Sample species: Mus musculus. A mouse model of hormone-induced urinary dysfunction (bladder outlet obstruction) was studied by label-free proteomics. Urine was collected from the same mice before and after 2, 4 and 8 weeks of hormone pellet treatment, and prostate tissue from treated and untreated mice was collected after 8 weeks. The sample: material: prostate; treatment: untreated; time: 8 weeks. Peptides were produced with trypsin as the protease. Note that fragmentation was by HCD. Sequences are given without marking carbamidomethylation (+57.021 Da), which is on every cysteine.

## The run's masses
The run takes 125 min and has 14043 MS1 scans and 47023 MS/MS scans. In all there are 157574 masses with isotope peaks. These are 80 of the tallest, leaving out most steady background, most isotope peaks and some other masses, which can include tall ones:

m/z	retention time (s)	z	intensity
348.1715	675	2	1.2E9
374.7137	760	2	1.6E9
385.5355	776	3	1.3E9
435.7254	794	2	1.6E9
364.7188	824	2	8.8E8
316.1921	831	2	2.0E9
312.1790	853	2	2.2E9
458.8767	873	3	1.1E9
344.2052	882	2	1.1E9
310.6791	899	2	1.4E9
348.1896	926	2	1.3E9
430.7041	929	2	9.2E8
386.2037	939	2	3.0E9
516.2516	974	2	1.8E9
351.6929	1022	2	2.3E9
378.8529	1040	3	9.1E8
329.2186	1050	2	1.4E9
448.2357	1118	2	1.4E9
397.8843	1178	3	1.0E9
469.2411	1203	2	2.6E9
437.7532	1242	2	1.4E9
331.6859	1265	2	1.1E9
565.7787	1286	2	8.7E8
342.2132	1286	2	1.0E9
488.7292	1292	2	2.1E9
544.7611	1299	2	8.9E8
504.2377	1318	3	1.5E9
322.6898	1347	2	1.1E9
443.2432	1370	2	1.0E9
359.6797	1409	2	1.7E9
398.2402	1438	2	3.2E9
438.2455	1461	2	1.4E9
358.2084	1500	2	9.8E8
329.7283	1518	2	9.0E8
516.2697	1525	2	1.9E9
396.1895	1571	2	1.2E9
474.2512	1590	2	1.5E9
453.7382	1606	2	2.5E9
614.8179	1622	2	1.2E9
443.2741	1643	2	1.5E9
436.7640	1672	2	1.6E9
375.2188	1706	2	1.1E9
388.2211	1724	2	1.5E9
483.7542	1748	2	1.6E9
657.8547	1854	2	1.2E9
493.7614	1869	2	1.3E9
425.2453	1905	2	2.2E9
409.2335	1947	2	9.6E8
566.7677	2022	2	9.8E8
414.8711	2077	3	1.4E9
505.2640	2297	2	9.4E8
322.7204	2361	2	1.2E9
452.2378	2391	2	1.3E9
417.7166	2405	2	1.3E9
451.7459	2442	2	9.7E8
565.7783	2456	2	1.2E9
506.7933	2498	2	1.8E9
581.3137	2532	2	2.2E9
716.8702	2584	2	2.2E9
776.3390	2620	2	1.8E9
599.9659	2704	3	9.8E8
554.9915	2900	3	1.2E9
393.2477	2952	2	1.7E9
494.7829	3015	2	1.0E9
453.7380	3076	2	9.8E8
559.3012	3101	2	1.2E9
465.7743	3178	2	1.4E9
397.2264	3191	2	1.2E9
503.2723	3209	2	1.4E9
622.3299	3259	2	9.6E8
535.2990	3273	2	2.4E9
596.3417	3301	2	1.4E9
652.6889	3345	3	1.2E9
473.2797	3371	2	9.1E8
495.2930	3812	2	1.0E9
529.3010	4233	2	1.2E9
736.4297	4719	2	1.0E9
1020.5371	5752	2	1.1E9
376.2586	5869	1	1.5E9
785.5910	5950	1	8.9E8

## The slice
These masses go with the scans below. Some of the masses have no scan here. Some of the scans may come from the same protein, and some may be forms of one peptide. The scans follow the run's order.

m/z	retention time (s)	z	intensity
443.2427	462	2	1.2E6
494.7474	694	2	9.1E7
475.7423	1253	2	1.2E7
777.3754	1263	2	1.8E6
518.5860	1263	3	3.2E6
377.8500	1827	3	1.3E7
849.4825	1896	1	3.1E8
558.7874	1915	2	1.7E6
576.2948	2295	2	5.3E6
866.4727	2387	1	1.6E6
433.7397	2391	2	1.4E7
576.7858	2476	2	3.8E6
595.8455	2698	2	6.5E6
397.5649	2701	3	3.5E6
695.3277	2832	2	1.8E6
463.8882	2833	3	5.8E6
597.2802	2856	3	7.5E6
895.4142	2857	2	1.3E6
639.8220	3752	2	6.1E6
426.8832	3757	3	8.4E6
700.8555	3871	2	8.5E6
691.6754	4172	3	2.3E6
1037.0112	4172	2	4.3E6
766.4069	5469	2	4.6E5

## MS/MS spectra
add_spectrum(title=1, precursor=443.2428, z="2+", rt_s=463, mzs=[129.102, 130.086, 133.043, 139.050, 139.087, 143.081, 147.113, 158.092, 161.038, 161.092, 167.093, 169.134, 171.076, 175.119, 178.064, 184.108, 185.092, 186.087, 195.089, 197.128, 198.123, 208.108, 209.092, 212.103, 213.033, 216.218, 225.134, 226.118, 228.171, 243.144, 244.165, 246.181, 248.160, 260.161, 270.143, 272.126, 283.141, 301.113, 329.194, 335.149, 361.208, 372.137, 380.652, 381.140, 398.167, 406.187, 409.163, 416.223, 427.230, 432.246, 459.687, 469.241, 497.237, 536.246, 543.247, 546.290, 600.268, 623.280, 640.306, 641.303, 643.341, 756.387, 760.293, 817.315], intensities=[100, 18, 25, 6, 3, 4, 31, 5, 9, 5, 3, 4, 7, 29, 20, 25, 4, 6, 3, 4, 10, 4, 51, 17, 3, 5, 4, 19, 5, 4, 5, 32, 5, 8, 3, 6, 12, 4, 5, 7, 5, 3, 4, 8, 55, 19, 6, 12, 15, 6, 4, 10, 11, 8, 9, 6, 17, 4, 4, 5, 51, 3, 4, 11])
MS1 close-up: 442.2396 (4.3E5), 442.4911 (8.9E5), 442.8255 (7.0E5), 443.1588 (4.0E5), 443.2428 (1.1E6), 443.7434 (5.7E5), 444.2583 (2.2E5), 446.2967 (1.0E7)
Fragment annotation: y1 (147.113), y2 (246.181), y3 (361.208), y4 (432.246), y5 (546.290), y6 (643.341), b2 (243.144), b6 (640.306), y1-H2O (129.102), y1-NH3 (130.086), y2-H2O (228.171), b2-H2O (225.134), b2-NH3 (226.118), b6-NH3 (623.280), int PNA (283.141), int NAD (301.113), int PNAD (398.167), int PNADV (497.237)
Best candidate: NKPNADVK - 0.99
From: Glucose 1,6-bisphosphate synthase (Pgm2l1, Q8CAA7)
Likely co-fragmented peptide: CCSTGCGHACR, charge 3, m/z 442.49; its peaks: y1 (175.119), y2 (335.149), y3 (406.187), y4 (543.247), y5 (600.268), y6 (760.293), y7 (817.315)

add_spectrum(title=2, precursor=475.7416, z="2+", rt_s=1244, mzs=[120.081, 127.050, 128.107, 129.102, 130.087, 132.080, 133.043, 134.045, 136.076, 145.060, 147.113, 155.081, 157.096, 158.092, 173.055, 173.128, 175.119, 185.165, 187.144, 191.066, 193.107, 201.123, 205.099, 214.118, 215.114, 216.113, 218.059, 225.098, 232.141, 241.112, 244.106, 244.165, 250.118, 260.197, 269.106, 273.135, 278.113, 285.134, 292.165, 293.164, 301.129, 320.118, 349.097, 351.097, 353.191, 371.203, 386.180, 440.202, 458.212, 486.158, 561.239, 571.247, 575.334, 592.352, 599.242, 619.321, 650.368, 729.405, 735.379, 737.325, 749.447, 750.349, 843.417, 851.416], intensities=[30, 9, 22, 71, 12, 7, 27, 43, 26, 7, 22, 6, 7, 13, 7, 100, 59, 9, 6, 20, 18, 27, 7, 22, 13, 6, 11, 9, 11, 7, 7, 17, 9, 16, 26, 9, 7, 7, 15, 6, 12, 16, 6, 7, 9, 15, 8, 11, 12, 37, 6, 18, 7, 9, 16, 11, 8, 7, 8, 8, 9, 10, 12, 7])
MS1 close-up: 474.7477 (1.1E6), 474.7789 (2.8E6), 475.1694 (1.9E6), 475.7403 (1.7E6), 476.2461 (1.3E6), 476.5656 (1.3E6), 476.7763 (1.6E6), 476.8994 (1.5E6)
Fragment annotation: y1 (147.113), y3 (371.203), y5 (619.321), y7 (851.416), b2 (201.123), y1-H2O (129.102), y1-NH3 (130.087), y3-H2O (353.191), a2 (173.128), int TFH (386.180), immonium F (120.081)
Best candidate: VTMTFHSK - 0.99
From: Cysteine dioxygenase type 1 (Cdo1, P60334)

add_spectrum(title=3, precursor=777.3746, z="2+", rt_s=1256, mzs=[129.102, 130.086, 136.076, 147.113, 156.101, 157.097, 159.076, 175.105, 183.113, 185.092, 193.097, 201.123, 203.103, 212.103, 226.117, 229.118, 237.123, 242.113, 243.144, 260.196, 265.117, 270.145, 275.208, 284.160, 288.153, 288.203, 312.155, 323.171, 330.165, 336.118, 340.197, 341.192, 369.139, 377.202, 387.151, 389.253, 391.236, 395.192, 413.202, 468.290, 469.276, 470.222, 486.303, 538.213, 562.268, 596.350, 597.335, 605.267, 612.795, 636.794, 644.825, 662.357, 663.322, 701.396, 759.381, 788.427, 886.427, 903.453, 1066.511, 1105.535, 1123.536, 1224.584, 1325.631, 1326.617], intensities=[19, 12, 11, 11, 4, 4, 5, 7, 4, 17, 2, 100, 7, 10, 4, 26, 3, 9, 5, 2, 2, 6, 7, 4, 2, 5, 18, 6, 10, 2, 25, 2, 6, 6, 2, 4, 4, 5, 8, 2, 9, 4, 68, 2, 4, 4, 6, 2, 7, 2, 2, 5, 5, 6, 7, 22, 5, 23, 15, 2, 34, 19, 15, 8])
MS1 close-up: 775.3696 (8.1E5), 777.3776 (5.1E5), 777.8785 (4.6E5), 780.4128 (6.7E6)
Fragment annotation: y1 (147.113), y2 (275.208), y3 (389.253), y4 (486.303), y6 (701.396), y7 (788.427), y8 (903.453), y9 (1066.511), y10 (1123.536), y10(2+) (562.268), y11 (1224.584), y11(2+) (612.795), y12 (1325.631), y12(2+) (663.322), b2 (229.118), b3 (330.165), y1-H2O (129.102), y1-NH3 (130.086), y4-H2O (468.290), y4-NH3 (469.276), y5-NH3 (597.335), y8-NH3 (886.427), y10-H2O (1105.535), b3-H2O (312.155), b4-H2O (413.202), b5-H2O (470.222), a2 (201.123), int TG (159.076), int TT-H2O (185.092), int TT (203.103), int PN (212.103), int QP (226.117), int NK (243.144), int GYD (336.118), int PNK (340.197), immonium Y (136.076)
Best candidate: DITTGYDSSQPNKK - 0.99
From: Glucose 1,6-bisphosphate synthase (Pgm2l1, Q8CAA7)

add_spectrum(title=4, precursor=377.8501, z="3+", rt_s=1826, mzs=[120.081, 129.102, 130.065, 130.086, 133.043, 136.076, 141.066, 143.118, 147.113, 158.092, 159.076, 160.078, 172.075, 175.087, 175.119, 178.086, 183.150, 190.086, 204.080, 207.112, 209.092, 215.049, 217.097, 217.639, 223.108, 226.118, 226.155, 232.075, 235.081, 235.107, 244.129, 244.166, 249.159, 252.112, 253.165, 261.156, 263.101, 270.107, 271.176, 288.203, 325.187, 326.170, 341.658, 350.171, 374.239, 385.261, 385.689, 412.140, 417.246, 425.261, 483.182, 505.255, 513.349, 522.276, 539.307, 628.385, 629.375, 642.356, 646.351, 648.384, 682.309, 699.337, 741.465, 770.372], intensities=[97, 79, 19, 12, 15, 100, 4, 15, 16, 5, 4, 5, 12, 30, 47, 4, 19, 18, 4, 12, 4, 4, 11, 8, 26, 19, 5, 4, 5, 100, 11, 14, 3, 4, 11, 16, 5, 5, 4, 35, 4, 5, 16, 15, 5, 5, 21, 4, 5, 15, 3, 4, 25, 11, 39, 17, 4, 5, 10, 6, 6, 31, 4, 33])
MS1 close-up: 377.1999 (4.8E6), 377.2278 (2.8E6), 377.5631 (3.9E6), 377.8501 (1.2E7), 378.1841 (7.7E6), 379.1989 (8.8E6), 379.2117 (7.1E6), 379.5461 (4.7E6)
Fragment annotation: y1 (175.119), y2 (288.203), y3 (425.261), y4 (539.307), y5 (699.337), y5(2+) (350.171), y6 (770.372), y6(2+) (385.689), b2 (263.101), y1-NH3 (158.092), y2-NH3 (271.176), y4-NH3 (522.276), y5-NH3 (682.309), y5-NH3(2+) (341.658), a2 (235.107), int AC-CO (204.080), int AC (232.075), int CNH (412.140), immonium F (120.081), immonium C(cam) (133.043)
Best candidate: DFVACNHLR - 0.99
From: Inactive pancreatic lipase-related protein 1 (Pnliprp1, Q5BKQ4)

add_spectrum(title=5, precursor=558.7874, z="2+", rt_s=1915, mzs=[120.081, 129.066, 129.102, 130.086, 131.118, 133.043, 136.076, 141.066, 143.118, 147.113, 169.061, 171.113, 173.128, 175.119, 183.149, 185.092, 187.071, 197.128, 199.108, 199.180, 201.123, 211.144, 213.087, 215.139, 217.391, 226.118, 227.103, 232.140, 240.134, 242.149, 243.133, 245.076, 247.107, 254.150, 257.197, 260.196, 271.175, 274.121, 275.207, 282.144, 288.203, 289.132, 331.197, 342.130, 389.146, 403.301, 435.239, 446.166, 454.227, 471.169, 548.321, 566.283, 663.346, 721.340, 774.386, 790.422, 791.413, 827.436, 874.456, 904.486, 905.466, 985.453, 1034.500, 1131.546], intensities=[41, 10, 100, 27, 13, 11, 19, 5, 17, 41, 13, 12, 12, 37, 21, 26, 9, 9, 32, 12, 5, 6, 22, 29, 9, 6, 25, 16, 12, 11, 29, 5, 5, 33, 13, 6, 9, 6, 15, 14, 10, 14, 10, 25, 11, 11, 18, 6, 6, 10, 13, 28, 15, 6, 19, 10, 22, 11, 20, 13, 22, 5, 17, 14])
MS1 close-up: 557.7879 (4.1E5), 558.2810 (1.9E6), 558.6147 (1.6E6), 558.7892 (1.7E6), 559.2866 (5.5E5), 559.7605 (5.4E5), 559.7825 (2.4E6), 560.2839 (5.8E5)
Fragment annotation: y1 (147.113), y2 (275.207), y3 (435.239), y4 (548.321), y5 (663.346), y6 (791.413), y7 (904.486), b2 (213.087), b4 (454.227), y1-H2O (129.102), y1-NH3 (130.086), y2-H2O (257.197), y6-NH3 (774.386), a2 (185.092), int DIC (389.146), immonium C(cam) (133.043)
Best candidate: DPLQDICKK - 0.99
From: Glucose 1,6-bisphosphate synthase (Pgm2l1, Q8CAA7)

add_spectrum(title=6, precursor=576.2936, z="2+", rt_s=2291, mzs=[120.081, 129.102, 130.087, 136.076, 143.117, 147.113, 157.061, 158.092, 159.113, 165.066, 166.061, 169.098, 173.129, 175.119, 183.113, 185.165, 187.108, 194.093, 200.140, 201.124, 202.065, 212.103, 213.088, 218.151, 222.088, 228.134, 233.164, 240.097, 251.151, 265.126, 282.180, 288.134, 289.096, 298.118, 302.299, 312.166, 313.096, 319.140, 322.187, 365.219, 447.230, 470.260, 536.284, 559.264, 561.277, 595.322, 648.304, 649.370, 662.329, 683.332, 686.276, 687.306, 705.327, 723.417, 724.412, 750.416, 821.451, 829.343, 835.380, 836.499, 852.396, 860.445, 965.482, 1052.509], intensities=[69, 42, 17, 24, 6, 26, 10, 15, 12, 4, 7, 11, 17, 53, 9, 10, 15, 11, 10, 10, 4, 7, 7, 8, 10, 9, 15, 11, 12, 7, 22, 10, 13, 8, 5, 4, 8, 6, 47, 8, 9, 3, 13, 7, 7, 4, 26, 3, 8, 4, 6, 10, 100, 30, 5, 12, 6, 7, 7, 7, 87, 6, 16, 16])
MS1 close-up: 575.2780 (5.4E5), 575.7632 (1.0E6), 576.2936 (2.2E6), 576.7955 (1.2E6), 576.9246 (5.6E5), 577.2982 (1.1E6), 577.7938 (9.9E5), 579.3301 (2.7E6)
Fragment annotation: y1 (175.119), y4 (447.230), y5 (561.277), y6 (648.304), y7 (705.327), y8 (852.396), y9 (965.482), y10 (1052.509), b2 (187.108), y1-NH3 (158.092), y8-NH3 (835.380), b2-H2O (169.098), b3-H2O (282.180), a2 (159.113), int SL-CO (173.129), int SL-H2O (183.113), int SL (201.124), immonium F (120.081)
Best candidate: VSLFGSNGNTR - 0.99
From: Inactive pancreatic lipase-related protein 1 (Pnliprp1, Q5BKQ4)

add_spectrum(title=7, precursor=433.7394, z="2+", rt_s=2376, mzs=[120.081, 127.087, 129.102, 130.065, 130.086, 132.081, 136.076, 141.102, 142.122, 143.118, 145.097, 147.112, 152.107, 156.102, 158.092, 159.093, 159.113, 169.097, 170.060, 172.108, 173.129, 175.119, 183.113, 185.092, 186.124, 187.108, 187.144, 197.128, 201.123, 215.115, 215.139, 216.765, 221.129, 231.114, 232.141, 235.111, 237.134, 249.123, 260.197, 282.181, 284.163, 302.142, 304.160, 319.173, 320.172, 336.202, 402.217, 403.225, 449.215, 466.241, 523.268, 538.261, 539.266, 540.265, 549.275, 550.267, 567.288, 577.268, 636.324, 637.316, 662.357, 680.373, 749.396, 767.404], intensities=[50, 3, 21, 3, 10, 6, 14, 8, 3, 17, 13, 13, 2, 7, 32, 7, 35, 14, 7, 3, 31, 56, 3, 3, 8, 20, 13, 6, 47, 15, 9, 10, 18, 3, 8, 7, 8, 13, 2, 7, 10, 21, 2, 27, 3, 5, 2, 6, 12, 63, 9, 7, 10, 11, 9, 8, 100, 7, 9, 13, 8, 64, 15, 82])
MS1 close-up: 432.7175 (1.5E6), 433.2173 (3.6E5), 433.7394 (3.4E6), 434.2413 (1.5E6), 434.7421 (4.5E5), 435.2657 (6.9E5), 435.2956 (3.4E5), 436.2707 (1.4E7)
Fragment annotation: y1 (175.119), y2 (232.141), y3 (319.173), y4 (466.241), y5 (567.288), y6 (680.373), y7 (767.404), b2 (187.108), y1-NH3 (158.092), y2-NH3 (215.115), y4-NH3 (449.215), y5-H2O (549.275), y5-NH3 (550.267), y6-H2O (662.357), y7-H2O (749.396), b2-H2O (169.097), b3-H2O (282.181), a2 (159.113), int SL-CO (173.129), int SL-H2O (183.113), int LT-CO (187.144), int LT-H2O (197.128), int SL (201.123), int LT (215.139), int TF-CO (221.129), int TF-H2O (231.114), int TF (249.123), immonium F (120.081)
Best candidate: VSLTFSGR - 0.99
From: Inactive pancreatic lipase-related protein 1 (Pnliprp1, Q5BKQ4)

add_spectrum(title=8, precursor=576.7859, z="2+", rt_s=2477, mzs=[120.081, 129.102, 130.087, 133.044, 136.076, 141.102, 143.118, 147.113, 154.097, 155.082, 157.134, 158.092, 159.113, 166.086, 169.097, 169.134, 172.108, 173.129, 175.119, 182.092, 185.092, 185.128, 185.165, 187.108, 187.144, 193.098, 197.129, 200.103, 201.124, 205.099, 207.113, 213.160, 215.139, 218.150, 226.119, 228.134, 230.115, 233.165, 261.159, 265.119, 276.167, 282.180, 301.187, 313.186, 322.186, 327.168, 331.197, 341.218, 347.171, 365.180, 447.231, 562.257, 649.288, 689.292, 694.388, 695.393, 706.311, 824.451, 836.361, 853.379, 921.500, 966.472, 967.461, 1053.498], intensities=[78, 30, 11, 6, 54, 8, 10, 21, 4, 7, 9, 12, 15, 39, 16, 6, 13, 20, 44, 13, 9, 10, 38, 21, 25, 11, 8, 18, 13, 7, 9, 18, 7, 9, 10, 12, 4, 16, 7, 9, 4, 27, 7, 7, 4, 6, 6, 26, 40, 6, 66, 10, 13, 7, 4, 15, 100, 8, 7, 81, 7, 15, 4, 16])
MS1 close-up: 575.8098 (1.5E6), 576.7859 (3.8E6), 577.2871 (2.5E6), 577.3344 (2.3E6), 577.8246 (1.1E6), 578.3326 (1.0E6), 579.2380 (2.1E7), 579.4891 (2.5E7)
Against scan 6, the neutral mass is about 0.98 Da heavier. Shared peaks include scan 6's b2, y1 and y4. Moved by the same mass: scan 6's y5 to 562.257, y6 to 649.288, y7 to 706.311, y8 to 853.379, y9 to 966.472.
Fragment annotation: y1 (175.119), y2 (276.167), y4 (447.231), y5 (562.257), y6 (649.288), y7 (706.311), y8 (853.379), y9 (966.472), y10 (1053.498), b2 (187.108), y1-NH3 (158.092), y7-NH3 (689.292), y8-NH3 (836.361), b2-H2O (169.097), b3-H2O (282.180), a2 (159.113), int SL-CO (173.129), int SL (201.124), int FG (205.099), int LF-CO (233.165), int LF (261.159), immonium F (120.081)
Best candidate: VSLFGSN[+0.9840]GNTR - 0.99
From: Inactive pancreatic lipase-related protein 1 (Pnliprp1, Q5BKQ4)

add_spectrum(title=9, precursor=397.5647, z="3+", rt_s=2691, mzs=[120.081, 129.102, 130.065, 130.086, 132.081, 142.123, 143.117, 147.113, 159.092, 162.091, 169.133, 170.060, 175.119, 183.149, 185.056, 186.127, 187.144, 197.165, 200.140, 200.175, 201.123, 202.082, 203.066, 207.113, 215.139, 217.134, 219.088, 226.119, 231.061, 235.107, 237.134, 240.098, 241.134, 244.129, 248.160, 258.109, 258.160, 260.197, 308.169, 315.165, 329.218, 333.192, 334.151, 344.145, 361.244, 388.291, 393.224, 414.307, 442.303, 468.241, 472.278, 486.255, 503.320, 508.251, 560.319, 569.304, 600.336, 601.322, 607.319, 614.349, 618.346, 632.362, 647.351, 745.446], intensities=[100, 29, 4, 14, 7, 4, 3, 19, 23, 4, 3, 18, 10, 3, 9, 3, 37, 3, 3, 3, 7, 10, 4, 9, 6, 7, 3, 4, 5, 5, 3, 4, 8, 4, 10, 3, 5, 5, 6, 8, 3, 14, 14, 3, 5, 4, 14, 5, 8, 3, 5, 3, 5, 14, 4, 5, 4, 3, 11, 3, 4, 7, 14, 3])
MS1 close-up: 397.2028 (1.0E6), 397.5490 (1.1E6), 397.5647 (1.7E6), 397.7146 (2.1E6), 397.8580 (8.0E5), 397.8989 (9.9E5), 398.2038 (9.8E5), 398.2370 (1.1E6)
Fragment annotation: y1 (147.113), y2 (248.160), y3 (361.244), y5 (618.346), b3 (329.218), b4 (442.303), y1-H2O (129.102), y1-NH3 (130.086), y4-NH3 (472.278), y5-H2O (600.336), y5-NH3 (601.322), a2 (200.175), a4 (414.307)
Best candidate: KVTLMEQLTK - 0.90
From: Glucose 1,6-bisphosphate synthase (Pgm2l1, Q8CAA7)
Likely co-fragmented peptide: TIDDLEDKLK, charge 3, m/z 397.22; its peaks: b2 (215.139), y2 (260.197), y3 (388.291), y4 (503.320), y5 (632.362), y6 (745.446)

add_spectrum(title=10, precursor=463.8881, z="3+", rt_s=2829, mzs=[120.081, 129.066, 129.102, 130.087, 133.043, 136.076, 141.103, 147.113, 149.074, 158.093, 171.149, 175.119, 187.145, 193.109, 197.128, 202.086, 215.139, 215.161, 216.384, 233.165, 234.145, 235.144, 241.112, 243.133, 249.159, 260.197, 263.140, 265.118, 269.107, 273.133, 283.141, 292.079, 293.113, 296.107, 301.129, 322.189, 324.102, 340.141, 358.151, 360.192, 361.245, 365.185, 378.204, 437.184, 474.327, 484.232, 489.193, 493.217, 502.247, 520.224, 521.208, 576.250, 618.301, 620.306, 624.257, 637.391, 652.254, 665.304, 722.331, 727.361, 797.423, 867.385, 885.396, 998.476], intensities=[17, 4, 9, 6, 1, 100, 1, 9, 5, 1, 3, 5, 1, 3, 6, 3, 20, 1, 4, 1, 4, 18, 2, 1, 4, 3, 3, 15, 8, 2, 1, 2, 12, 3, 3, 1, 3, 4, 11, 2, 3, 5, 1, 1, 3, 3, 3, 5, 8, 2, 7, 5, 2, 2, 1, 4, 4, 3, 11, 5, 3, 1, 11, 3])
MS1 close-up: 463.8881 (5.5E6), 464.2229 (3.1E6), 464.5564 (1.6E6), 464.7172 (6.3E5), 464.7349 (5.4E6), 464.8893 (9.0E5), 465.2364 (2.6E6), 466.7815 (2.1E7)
Fragment annotation: y1 (147.113), y2 (234.145), y3 (365.185), y4 (502.247), y5 (665.304), y6 (722.331), y7 (885.396), y8 (998.476), b2 (263.140), y1-H2O (129.102), y1-NH3 (130.087), y4-H2O (484.232), y7-H2O (867.385), a2 (235.144), int EI-CO (215.139), int HM-CO (241.112), int EI (243.133), int YE-CO (265.118), int HM (269.107), int YH-CO (273.133), int YE (293.113), int YH (301.129), int GYH (358.151), int GYHM (489.193), immonium Y (136.076)
Best candidate: VYEIYGYHMSK - 0.99
From: Glucose 1,6-bisphosphate synthase (Pgm2l1, Q8CAA7)

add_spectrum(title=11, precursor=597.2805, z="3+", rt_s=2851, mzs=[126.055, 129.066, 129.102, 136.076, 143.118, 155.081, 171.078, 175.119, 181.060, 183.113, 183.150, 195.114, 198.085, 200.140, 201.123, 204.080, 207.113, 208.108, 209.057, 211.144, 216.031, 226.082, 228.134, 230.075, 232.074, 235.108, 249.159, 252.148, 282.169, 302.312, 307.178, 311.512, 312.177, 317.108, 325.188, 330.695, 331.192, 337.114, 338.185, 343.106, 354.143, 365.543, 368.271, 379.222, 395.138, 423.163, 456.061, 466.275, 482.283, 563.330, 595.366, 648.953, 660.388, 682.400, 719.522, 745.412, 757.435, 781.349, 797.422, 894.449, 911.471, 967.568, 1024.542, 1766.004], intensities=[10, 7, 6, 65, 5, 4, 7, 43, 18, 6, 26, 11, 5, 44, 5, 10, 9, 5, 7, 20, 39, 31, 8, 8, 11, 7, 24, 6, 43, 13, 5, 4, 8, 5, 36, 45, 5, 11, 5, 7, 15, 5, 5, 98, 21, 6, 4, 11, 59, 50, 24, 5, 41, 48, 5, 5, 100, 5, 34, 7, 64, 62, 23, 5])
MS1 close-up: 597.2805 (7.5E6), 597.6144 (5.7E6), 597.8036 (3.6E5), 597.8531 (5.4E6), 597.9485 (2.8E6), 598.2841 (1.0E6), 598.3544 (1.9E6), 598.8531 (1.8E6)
Fragment annotation: y1 (175.119), y2 (312.177), y4 (482.283), y5 (595.366), y6 (682.400), y7 (797.422), y8 (911.471), y9 (1024.542), y8-NH3 (894.449), b2-H2O (226.082), b3-H2O (354.143), int NDS (317.108), int CAY (395.138), immonium Y (136.076)
Best candidate: ENQCAYINDSIGLHR - 0.99
From: Cysteine dioxygenase type 1 (Cdo1, P60334)
Likely co-fragmented peptide: NLPLPPPPPPR, charge 2, m/z 597.85; its peaks: b2 (228.134), b3 (325.188), y4 (466.275), y5 (563.330), y7 (757.435), y9 (967.568)

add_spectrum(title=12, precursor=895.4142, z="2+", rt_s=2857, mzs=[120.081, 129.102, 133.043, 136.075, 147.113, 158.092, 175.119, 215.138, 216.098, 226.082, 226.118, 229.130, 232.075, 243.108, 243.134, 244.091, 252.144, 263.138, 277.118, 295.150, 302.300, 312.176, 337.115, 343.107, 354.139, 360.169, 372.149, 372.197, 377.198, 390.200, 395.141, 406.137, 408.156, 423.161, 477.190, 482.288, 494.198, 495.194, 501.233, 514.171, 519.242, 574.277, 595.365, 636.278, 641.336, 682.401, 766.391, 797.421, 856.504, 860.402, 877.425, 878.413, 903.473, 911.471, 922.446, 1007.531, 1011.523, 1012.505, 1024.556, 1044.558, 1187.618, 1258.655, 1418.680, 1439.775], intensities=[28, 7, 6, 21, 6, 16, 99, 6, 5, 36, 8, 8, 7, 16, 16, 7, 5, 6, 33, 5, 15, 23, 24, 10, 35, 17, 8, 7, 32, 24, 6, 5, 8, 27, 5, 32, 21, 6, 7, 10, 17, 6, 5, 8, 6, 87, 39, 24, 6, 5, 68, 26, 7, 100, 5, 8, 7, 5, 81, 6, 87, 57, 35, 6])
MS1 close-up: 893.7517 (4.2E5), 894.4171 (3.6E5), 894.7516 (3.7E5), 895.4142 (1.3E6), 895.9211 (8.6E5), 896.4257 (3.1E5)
The same neutral mass as scan 11, at another charge and at about the same time. Recurring here: that scan's y1, y2, y4, y5, y6, y7, y8 and y9.
Fragment annotation: y1 (175.119), y2 (312.176), y4 (482.288), y5 (595.365), y6 (682.401), y7 (797.421), y8 (911.471), y9 (1024.556), y10 (1187.618), y11 (1258.655), y12 (1418.680), b2 (244.091), b3 (372.149), y1-NH3 (158.092), y2-NH3 (295.150), y9-NH3 (1007.531), b2-H2O (226.082), b3-H2O (354.139), b4-H2O (514.171), a2 (216.098), int CA (232.075), int NQ (243.108), int CAY (395.141), immonium C(cam) (133.043), immonium Y (136.075)
Best candidate: ENQCAYINDSIGLHR - 0.99
From: Cysteine dioxygenase type 1 (Cdo1, P60334)

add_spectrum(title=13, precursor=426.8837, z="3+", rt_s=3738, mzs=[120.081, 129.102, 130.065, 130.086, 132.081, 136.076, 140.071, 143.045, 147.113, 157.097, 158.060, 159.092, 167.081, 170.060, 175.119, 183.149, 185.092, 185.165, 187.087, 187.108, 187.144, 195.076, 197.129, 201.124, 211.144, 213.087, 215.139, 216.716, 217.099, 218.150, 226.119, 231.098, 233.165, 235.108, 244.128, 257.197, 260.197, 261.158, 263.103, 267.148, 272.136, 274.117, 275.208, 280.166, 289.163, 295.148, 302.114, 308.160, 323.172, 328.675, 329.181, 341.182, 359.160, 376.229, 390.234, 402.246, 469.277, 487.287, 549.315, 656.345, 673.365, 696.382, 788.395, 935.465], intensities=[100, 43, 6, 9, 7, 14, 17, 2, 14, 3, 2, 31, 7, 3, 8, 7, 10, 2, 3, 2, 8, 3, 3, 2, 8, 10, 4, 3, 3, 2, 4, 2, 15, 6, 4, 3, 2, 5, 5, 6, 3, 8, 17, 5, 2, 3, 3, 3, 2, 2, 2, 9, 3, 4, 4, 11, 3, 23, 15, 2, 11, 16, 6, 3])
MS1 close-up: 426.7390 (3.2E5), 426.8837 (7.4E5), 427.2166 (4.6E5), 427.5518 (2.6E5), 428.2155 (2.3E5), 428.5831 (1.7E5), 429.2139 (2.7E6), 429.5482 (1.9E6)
Fragment annotation: y1 (147.113), y2 (275.208), y3 (390.234), y4 (487.287), y5 (673.365), y6 (788.395), y7 (935.465), b2 (231.098), y1-H2O (129.102), y1-NH3 (130.086), y2-H2O (257.197), y3-NH3(2+) (187.108), y4-H2O (469.277), y5-NH3 (656.345), y5-NH3(2+) (328.675), b2-H2O (213.087), int TL-CO (187.144), int TL-H2O (197.129), int TL (215.139), int LF-CO (233.165), int FD-CO (235.108), int DK (244.128), int LF (261.158), int FD (263.103), int DW-CO (274.117), int DW (302.114), int PDK (341.182), immonium F (120.081), immonium W (159.092)
Best candidate: ETLFDWPDKK - 0.99
From: Cysteine dioxygenase type 1 (Cdo1, P60334)

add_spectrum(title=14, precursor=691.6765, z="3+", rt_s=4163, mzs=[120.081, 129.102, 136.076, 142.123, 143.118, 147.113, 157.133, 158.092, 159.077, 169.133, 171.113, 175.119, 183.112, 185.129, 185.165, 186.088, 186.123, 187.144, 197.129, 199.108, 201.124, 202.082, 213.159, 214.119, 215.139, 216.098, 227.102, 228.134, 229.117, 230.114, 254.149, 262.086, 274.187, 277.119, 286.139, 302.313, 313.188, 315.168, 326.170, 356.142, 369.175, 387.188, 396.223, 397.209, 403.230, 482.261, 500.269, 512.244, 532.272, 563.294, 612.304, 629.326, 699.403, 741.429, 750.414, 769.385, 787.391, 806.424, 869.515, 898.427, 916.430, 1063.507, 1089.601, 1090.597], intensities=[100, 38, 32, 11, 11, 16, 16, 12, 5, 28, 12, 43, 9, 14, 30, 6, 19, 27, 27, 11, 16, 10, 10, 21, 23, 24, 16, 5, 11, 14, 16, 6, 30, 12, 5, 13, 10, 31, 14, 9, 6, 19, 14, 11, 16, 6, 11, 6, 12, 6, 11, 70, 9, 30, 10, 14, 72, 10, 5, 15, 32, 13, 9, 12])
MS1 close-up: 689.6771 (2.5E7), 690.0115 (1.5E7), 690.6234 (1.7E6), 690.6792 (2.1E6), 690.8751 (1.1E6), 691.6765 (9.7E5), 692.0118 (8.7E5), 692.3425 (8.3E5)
Fragment annotation: y1 (175.119), y2 (274.187), y3 (403.230), y4 (532.272), y5 (629.326), y5(2+) (315.168), y7 (787.391), y8 (916.430), y9 (1063.507), b2 (215.139), b5 (500.269), y1-NH3 (158.092), y5-NH3 (612.304), y7-H2O (769.385), y8-H2O (898.427), b2-H2O (197.129), b3-H2O (254.149), b5-H2O (482.261), a2 (187.144), int GL-CO (143.118), int TG (159.077), int GL (171.113), int AN (186.088), int TP (199.108), int LD-CO (201.124), int PE (227.102), int LD (229.117), int FE (277.119), int GLD (286.139), int LDP (326.170), int PEE (356.142), int TGLD (387.188), int PVEA (397.209), immonium F (120.081)
Best candidate: ITGLDPVEANFEGTPEEVR - 0.98
From: Inactive pancreatic lipase-related protein 1 (Pnliprp1, Q5BKQ4)

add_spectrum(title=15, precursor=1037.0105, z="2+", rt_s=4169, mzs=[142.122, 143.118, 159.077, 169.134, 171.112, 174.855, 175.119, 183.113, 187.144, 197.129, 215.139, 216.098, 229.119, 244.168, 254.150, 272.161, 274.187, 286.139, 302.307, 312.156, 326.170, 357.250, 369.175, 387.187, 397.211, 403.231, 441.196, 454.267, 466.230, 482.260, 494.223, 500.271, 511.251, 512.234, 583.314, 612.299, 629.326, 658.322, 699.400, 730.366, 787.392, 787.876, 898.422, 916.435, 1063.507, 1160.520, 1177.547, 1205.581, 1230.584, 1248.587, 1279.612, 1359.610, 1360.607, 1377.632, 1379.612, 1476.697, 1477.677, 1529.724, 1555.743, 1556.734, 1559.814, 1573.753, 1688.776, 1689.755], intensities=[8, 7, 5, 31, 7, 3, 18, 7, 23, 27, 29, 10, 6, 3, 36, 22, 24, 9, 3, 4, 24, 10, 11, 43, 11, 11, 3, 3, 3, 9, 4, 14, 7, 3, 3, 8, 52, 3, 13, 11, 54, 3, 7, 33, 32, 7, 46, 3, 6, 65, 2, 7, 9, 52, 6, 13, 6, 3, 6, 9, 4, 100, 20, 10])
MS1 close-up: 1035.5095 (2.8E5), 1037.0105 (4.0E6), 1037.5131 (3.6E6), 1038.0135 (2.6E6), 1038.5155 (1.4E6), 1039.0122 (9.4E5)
The same neutral mass as scan 14, in a different charge state and at about the same time. Recurring here: scan 14's b5, y1, y2, y3, y5, y7, y8 and y9.
Fragment annotation: y1 (175.119), y2 (274.187), y3 (403.231), y5 (629.326), y6 (730.366), y7 (787.392), y8 (916.435), y9 (1063.507), y10 (1177.547), y11 (1248.587), y12 (1377.632), y13 (1476.697), y14 (1573.753), y15 (1688.776), b2 (215.139), b3 (272.161), b5 (500.271), y5-NH3 (612.299), y8-H2O (898.422), y10-NH3 (1160.520), y11-H2O (1230.584), y12-H2O (1359.610), y12-NH3 (1360.607), y14-H2O (1555.743), y14-NH3 (1556.734), b2-H2O (197.129), b3-H2O (254.150), b5-H2O (482.260), a2 (187.144), a3 (244.168), int GL-CO (143.118), int TG (159.077), int GL (171.112), int LD (229.119), int GLD (286.139), int DPV (312.156), int LDP (326.170), int TGLD (387.187), int PVEA (397.211), int DPVE (441.196), int PVEAN (511.251), int PVEANF (658.322)
Best candidate: ITGLDPVEANFEGTPEEVR - 0.99
From: Inactive pancreatic lipase-related protein 1 (Pnliprp1, Q5BKQ4)

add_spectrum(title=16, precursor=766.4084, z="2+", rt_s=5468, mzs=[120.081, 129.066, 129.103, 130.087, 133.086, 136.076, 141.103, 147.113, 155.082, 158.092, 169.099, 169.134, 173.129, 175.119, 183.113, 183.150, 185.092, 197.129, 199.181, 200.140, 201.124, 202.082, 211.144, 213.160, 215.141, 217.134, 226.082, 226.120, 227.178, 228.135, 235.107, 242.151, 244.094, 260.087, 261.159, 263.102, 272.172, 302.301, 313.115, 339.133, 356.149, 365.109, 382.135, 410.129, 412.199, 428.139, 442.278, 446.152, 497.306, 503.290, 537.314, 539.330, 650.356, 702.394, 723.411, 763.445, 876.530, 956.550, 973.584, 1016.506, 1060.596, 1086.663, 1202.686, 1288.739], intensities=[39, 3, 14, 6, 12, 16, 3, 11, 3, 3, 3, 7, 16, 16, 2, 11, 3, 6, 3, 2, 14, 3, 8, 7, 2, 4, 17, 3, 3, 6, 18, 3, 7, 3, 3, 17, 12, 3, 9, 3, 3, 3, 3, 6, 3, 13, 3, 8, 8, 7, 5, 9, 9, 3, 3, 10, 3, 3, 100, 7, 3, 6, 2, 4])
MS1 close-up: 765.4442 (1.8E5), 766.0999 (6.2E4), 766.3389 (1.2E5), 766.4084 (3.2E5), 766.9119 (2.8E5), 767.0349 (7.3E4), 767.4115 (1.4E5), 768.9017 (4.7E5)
Fragment annotation: y1 (175.119), y4 (503.290), y5 (650.356), y6 (763.445), y7 (876.530), y8 (973.584), y9 (1086.663), y11 (1288.739), b2 (244.094), b4 (446.152), y1-NH3 (158.092), y8-NH3 (956.550), b2-H2O (226.082), b3-H2O (313.115), b4-H2O (428.139), int SL-CO (173.129), int SL-H2O (183.113), int IP-CO (183.150), int SL (201.124), int NS (202.082), int IP (211.144), int FS (235.107), int LQ (242.151), int LF (261.159), immonium F (120.081)
Best candidate: ENSDIPILFSLQR - 0.99
From: Lysophospholipase D GDPD1 (Gdpd1, Q9CRY7)

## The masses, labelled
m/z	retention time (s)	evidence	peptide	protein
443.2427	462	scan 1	NKPNADVK	Pgm2l1
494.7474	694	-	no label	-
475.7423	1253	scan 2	VTMTFHSK	Cdo1
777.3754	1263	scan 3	DITTGYDSSQPNKK	Pgm2l1
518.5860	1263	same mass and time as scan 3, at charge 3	DITTGYDSSQPNKK	Pgm2l1
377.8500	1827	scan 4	DFVACNHLR	Pnliprp1
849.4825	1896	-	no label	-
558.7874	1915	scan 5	DPLQDICKK	Pgm2l1
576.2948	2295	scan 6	VSLFGSNGNTR	Pnliprp1
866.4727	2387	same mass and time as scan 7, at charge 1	VSLTFSGR	Pnliprp1
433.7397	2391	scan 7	VSLTFSGR	Pnliprp1
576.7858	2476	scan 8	VSLFGSN[+0.9840]GNTR	Pnliprp1
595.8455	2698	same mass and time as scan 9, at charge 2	KVTLMEQLTK	Pgm2l1
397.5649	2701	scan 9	KVTLMEQLTK	Pgm2l1
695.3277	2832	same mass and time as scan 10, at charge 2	VYEIYGYHMSK	Pgm2l1
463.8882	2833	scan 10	VYEIYGYHMSK	Pgm2l1
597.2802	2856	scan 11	ENQCAYINDSIGLHR	Cdo1
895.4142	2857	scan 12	ENQCAYINDSIGLHR	Cdo1
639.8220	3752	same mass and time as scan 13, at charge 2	ETLFDWPDKK	Cdo1
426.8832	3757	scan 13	ETLFDWPDKK	Cdo1
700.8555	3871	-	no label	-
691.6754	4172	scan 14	ITGLDPVEANFEGTPEEVR	Pnliprp1
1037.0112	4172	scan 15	ITGLDPVEANFEGTPEEVR	Pnliprp1
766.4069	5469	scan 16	ENSDIPILFSLQR	Gdpd1

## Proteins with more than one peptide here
- Scans 1, 3, 5, 9 and 10: 5 peptides of Glucose 1,6-bisphosphate synthase (Pgm2l1, Q8CAA7). These scans cover residues 230-238, 372-379, 467-487 and 529-542 of its 621 residues.
- Scans 2, 11, 12 and 13: 3 peptides of Cysteine dioxygenase type 1 (Cdo1, P60334). These scans cover residues 104-113, 127-141 and 177-184 of its 200 residues.
- Scans 4, 6, 7, 8, 14 and 15: 4 peptides of Inactive pancreatic lipase-related protein 1 (Pnliprp1, Q5BKQ4). These scans cover residues 190-208, 275-283, 360-367 and 375-385 of its 473 residues.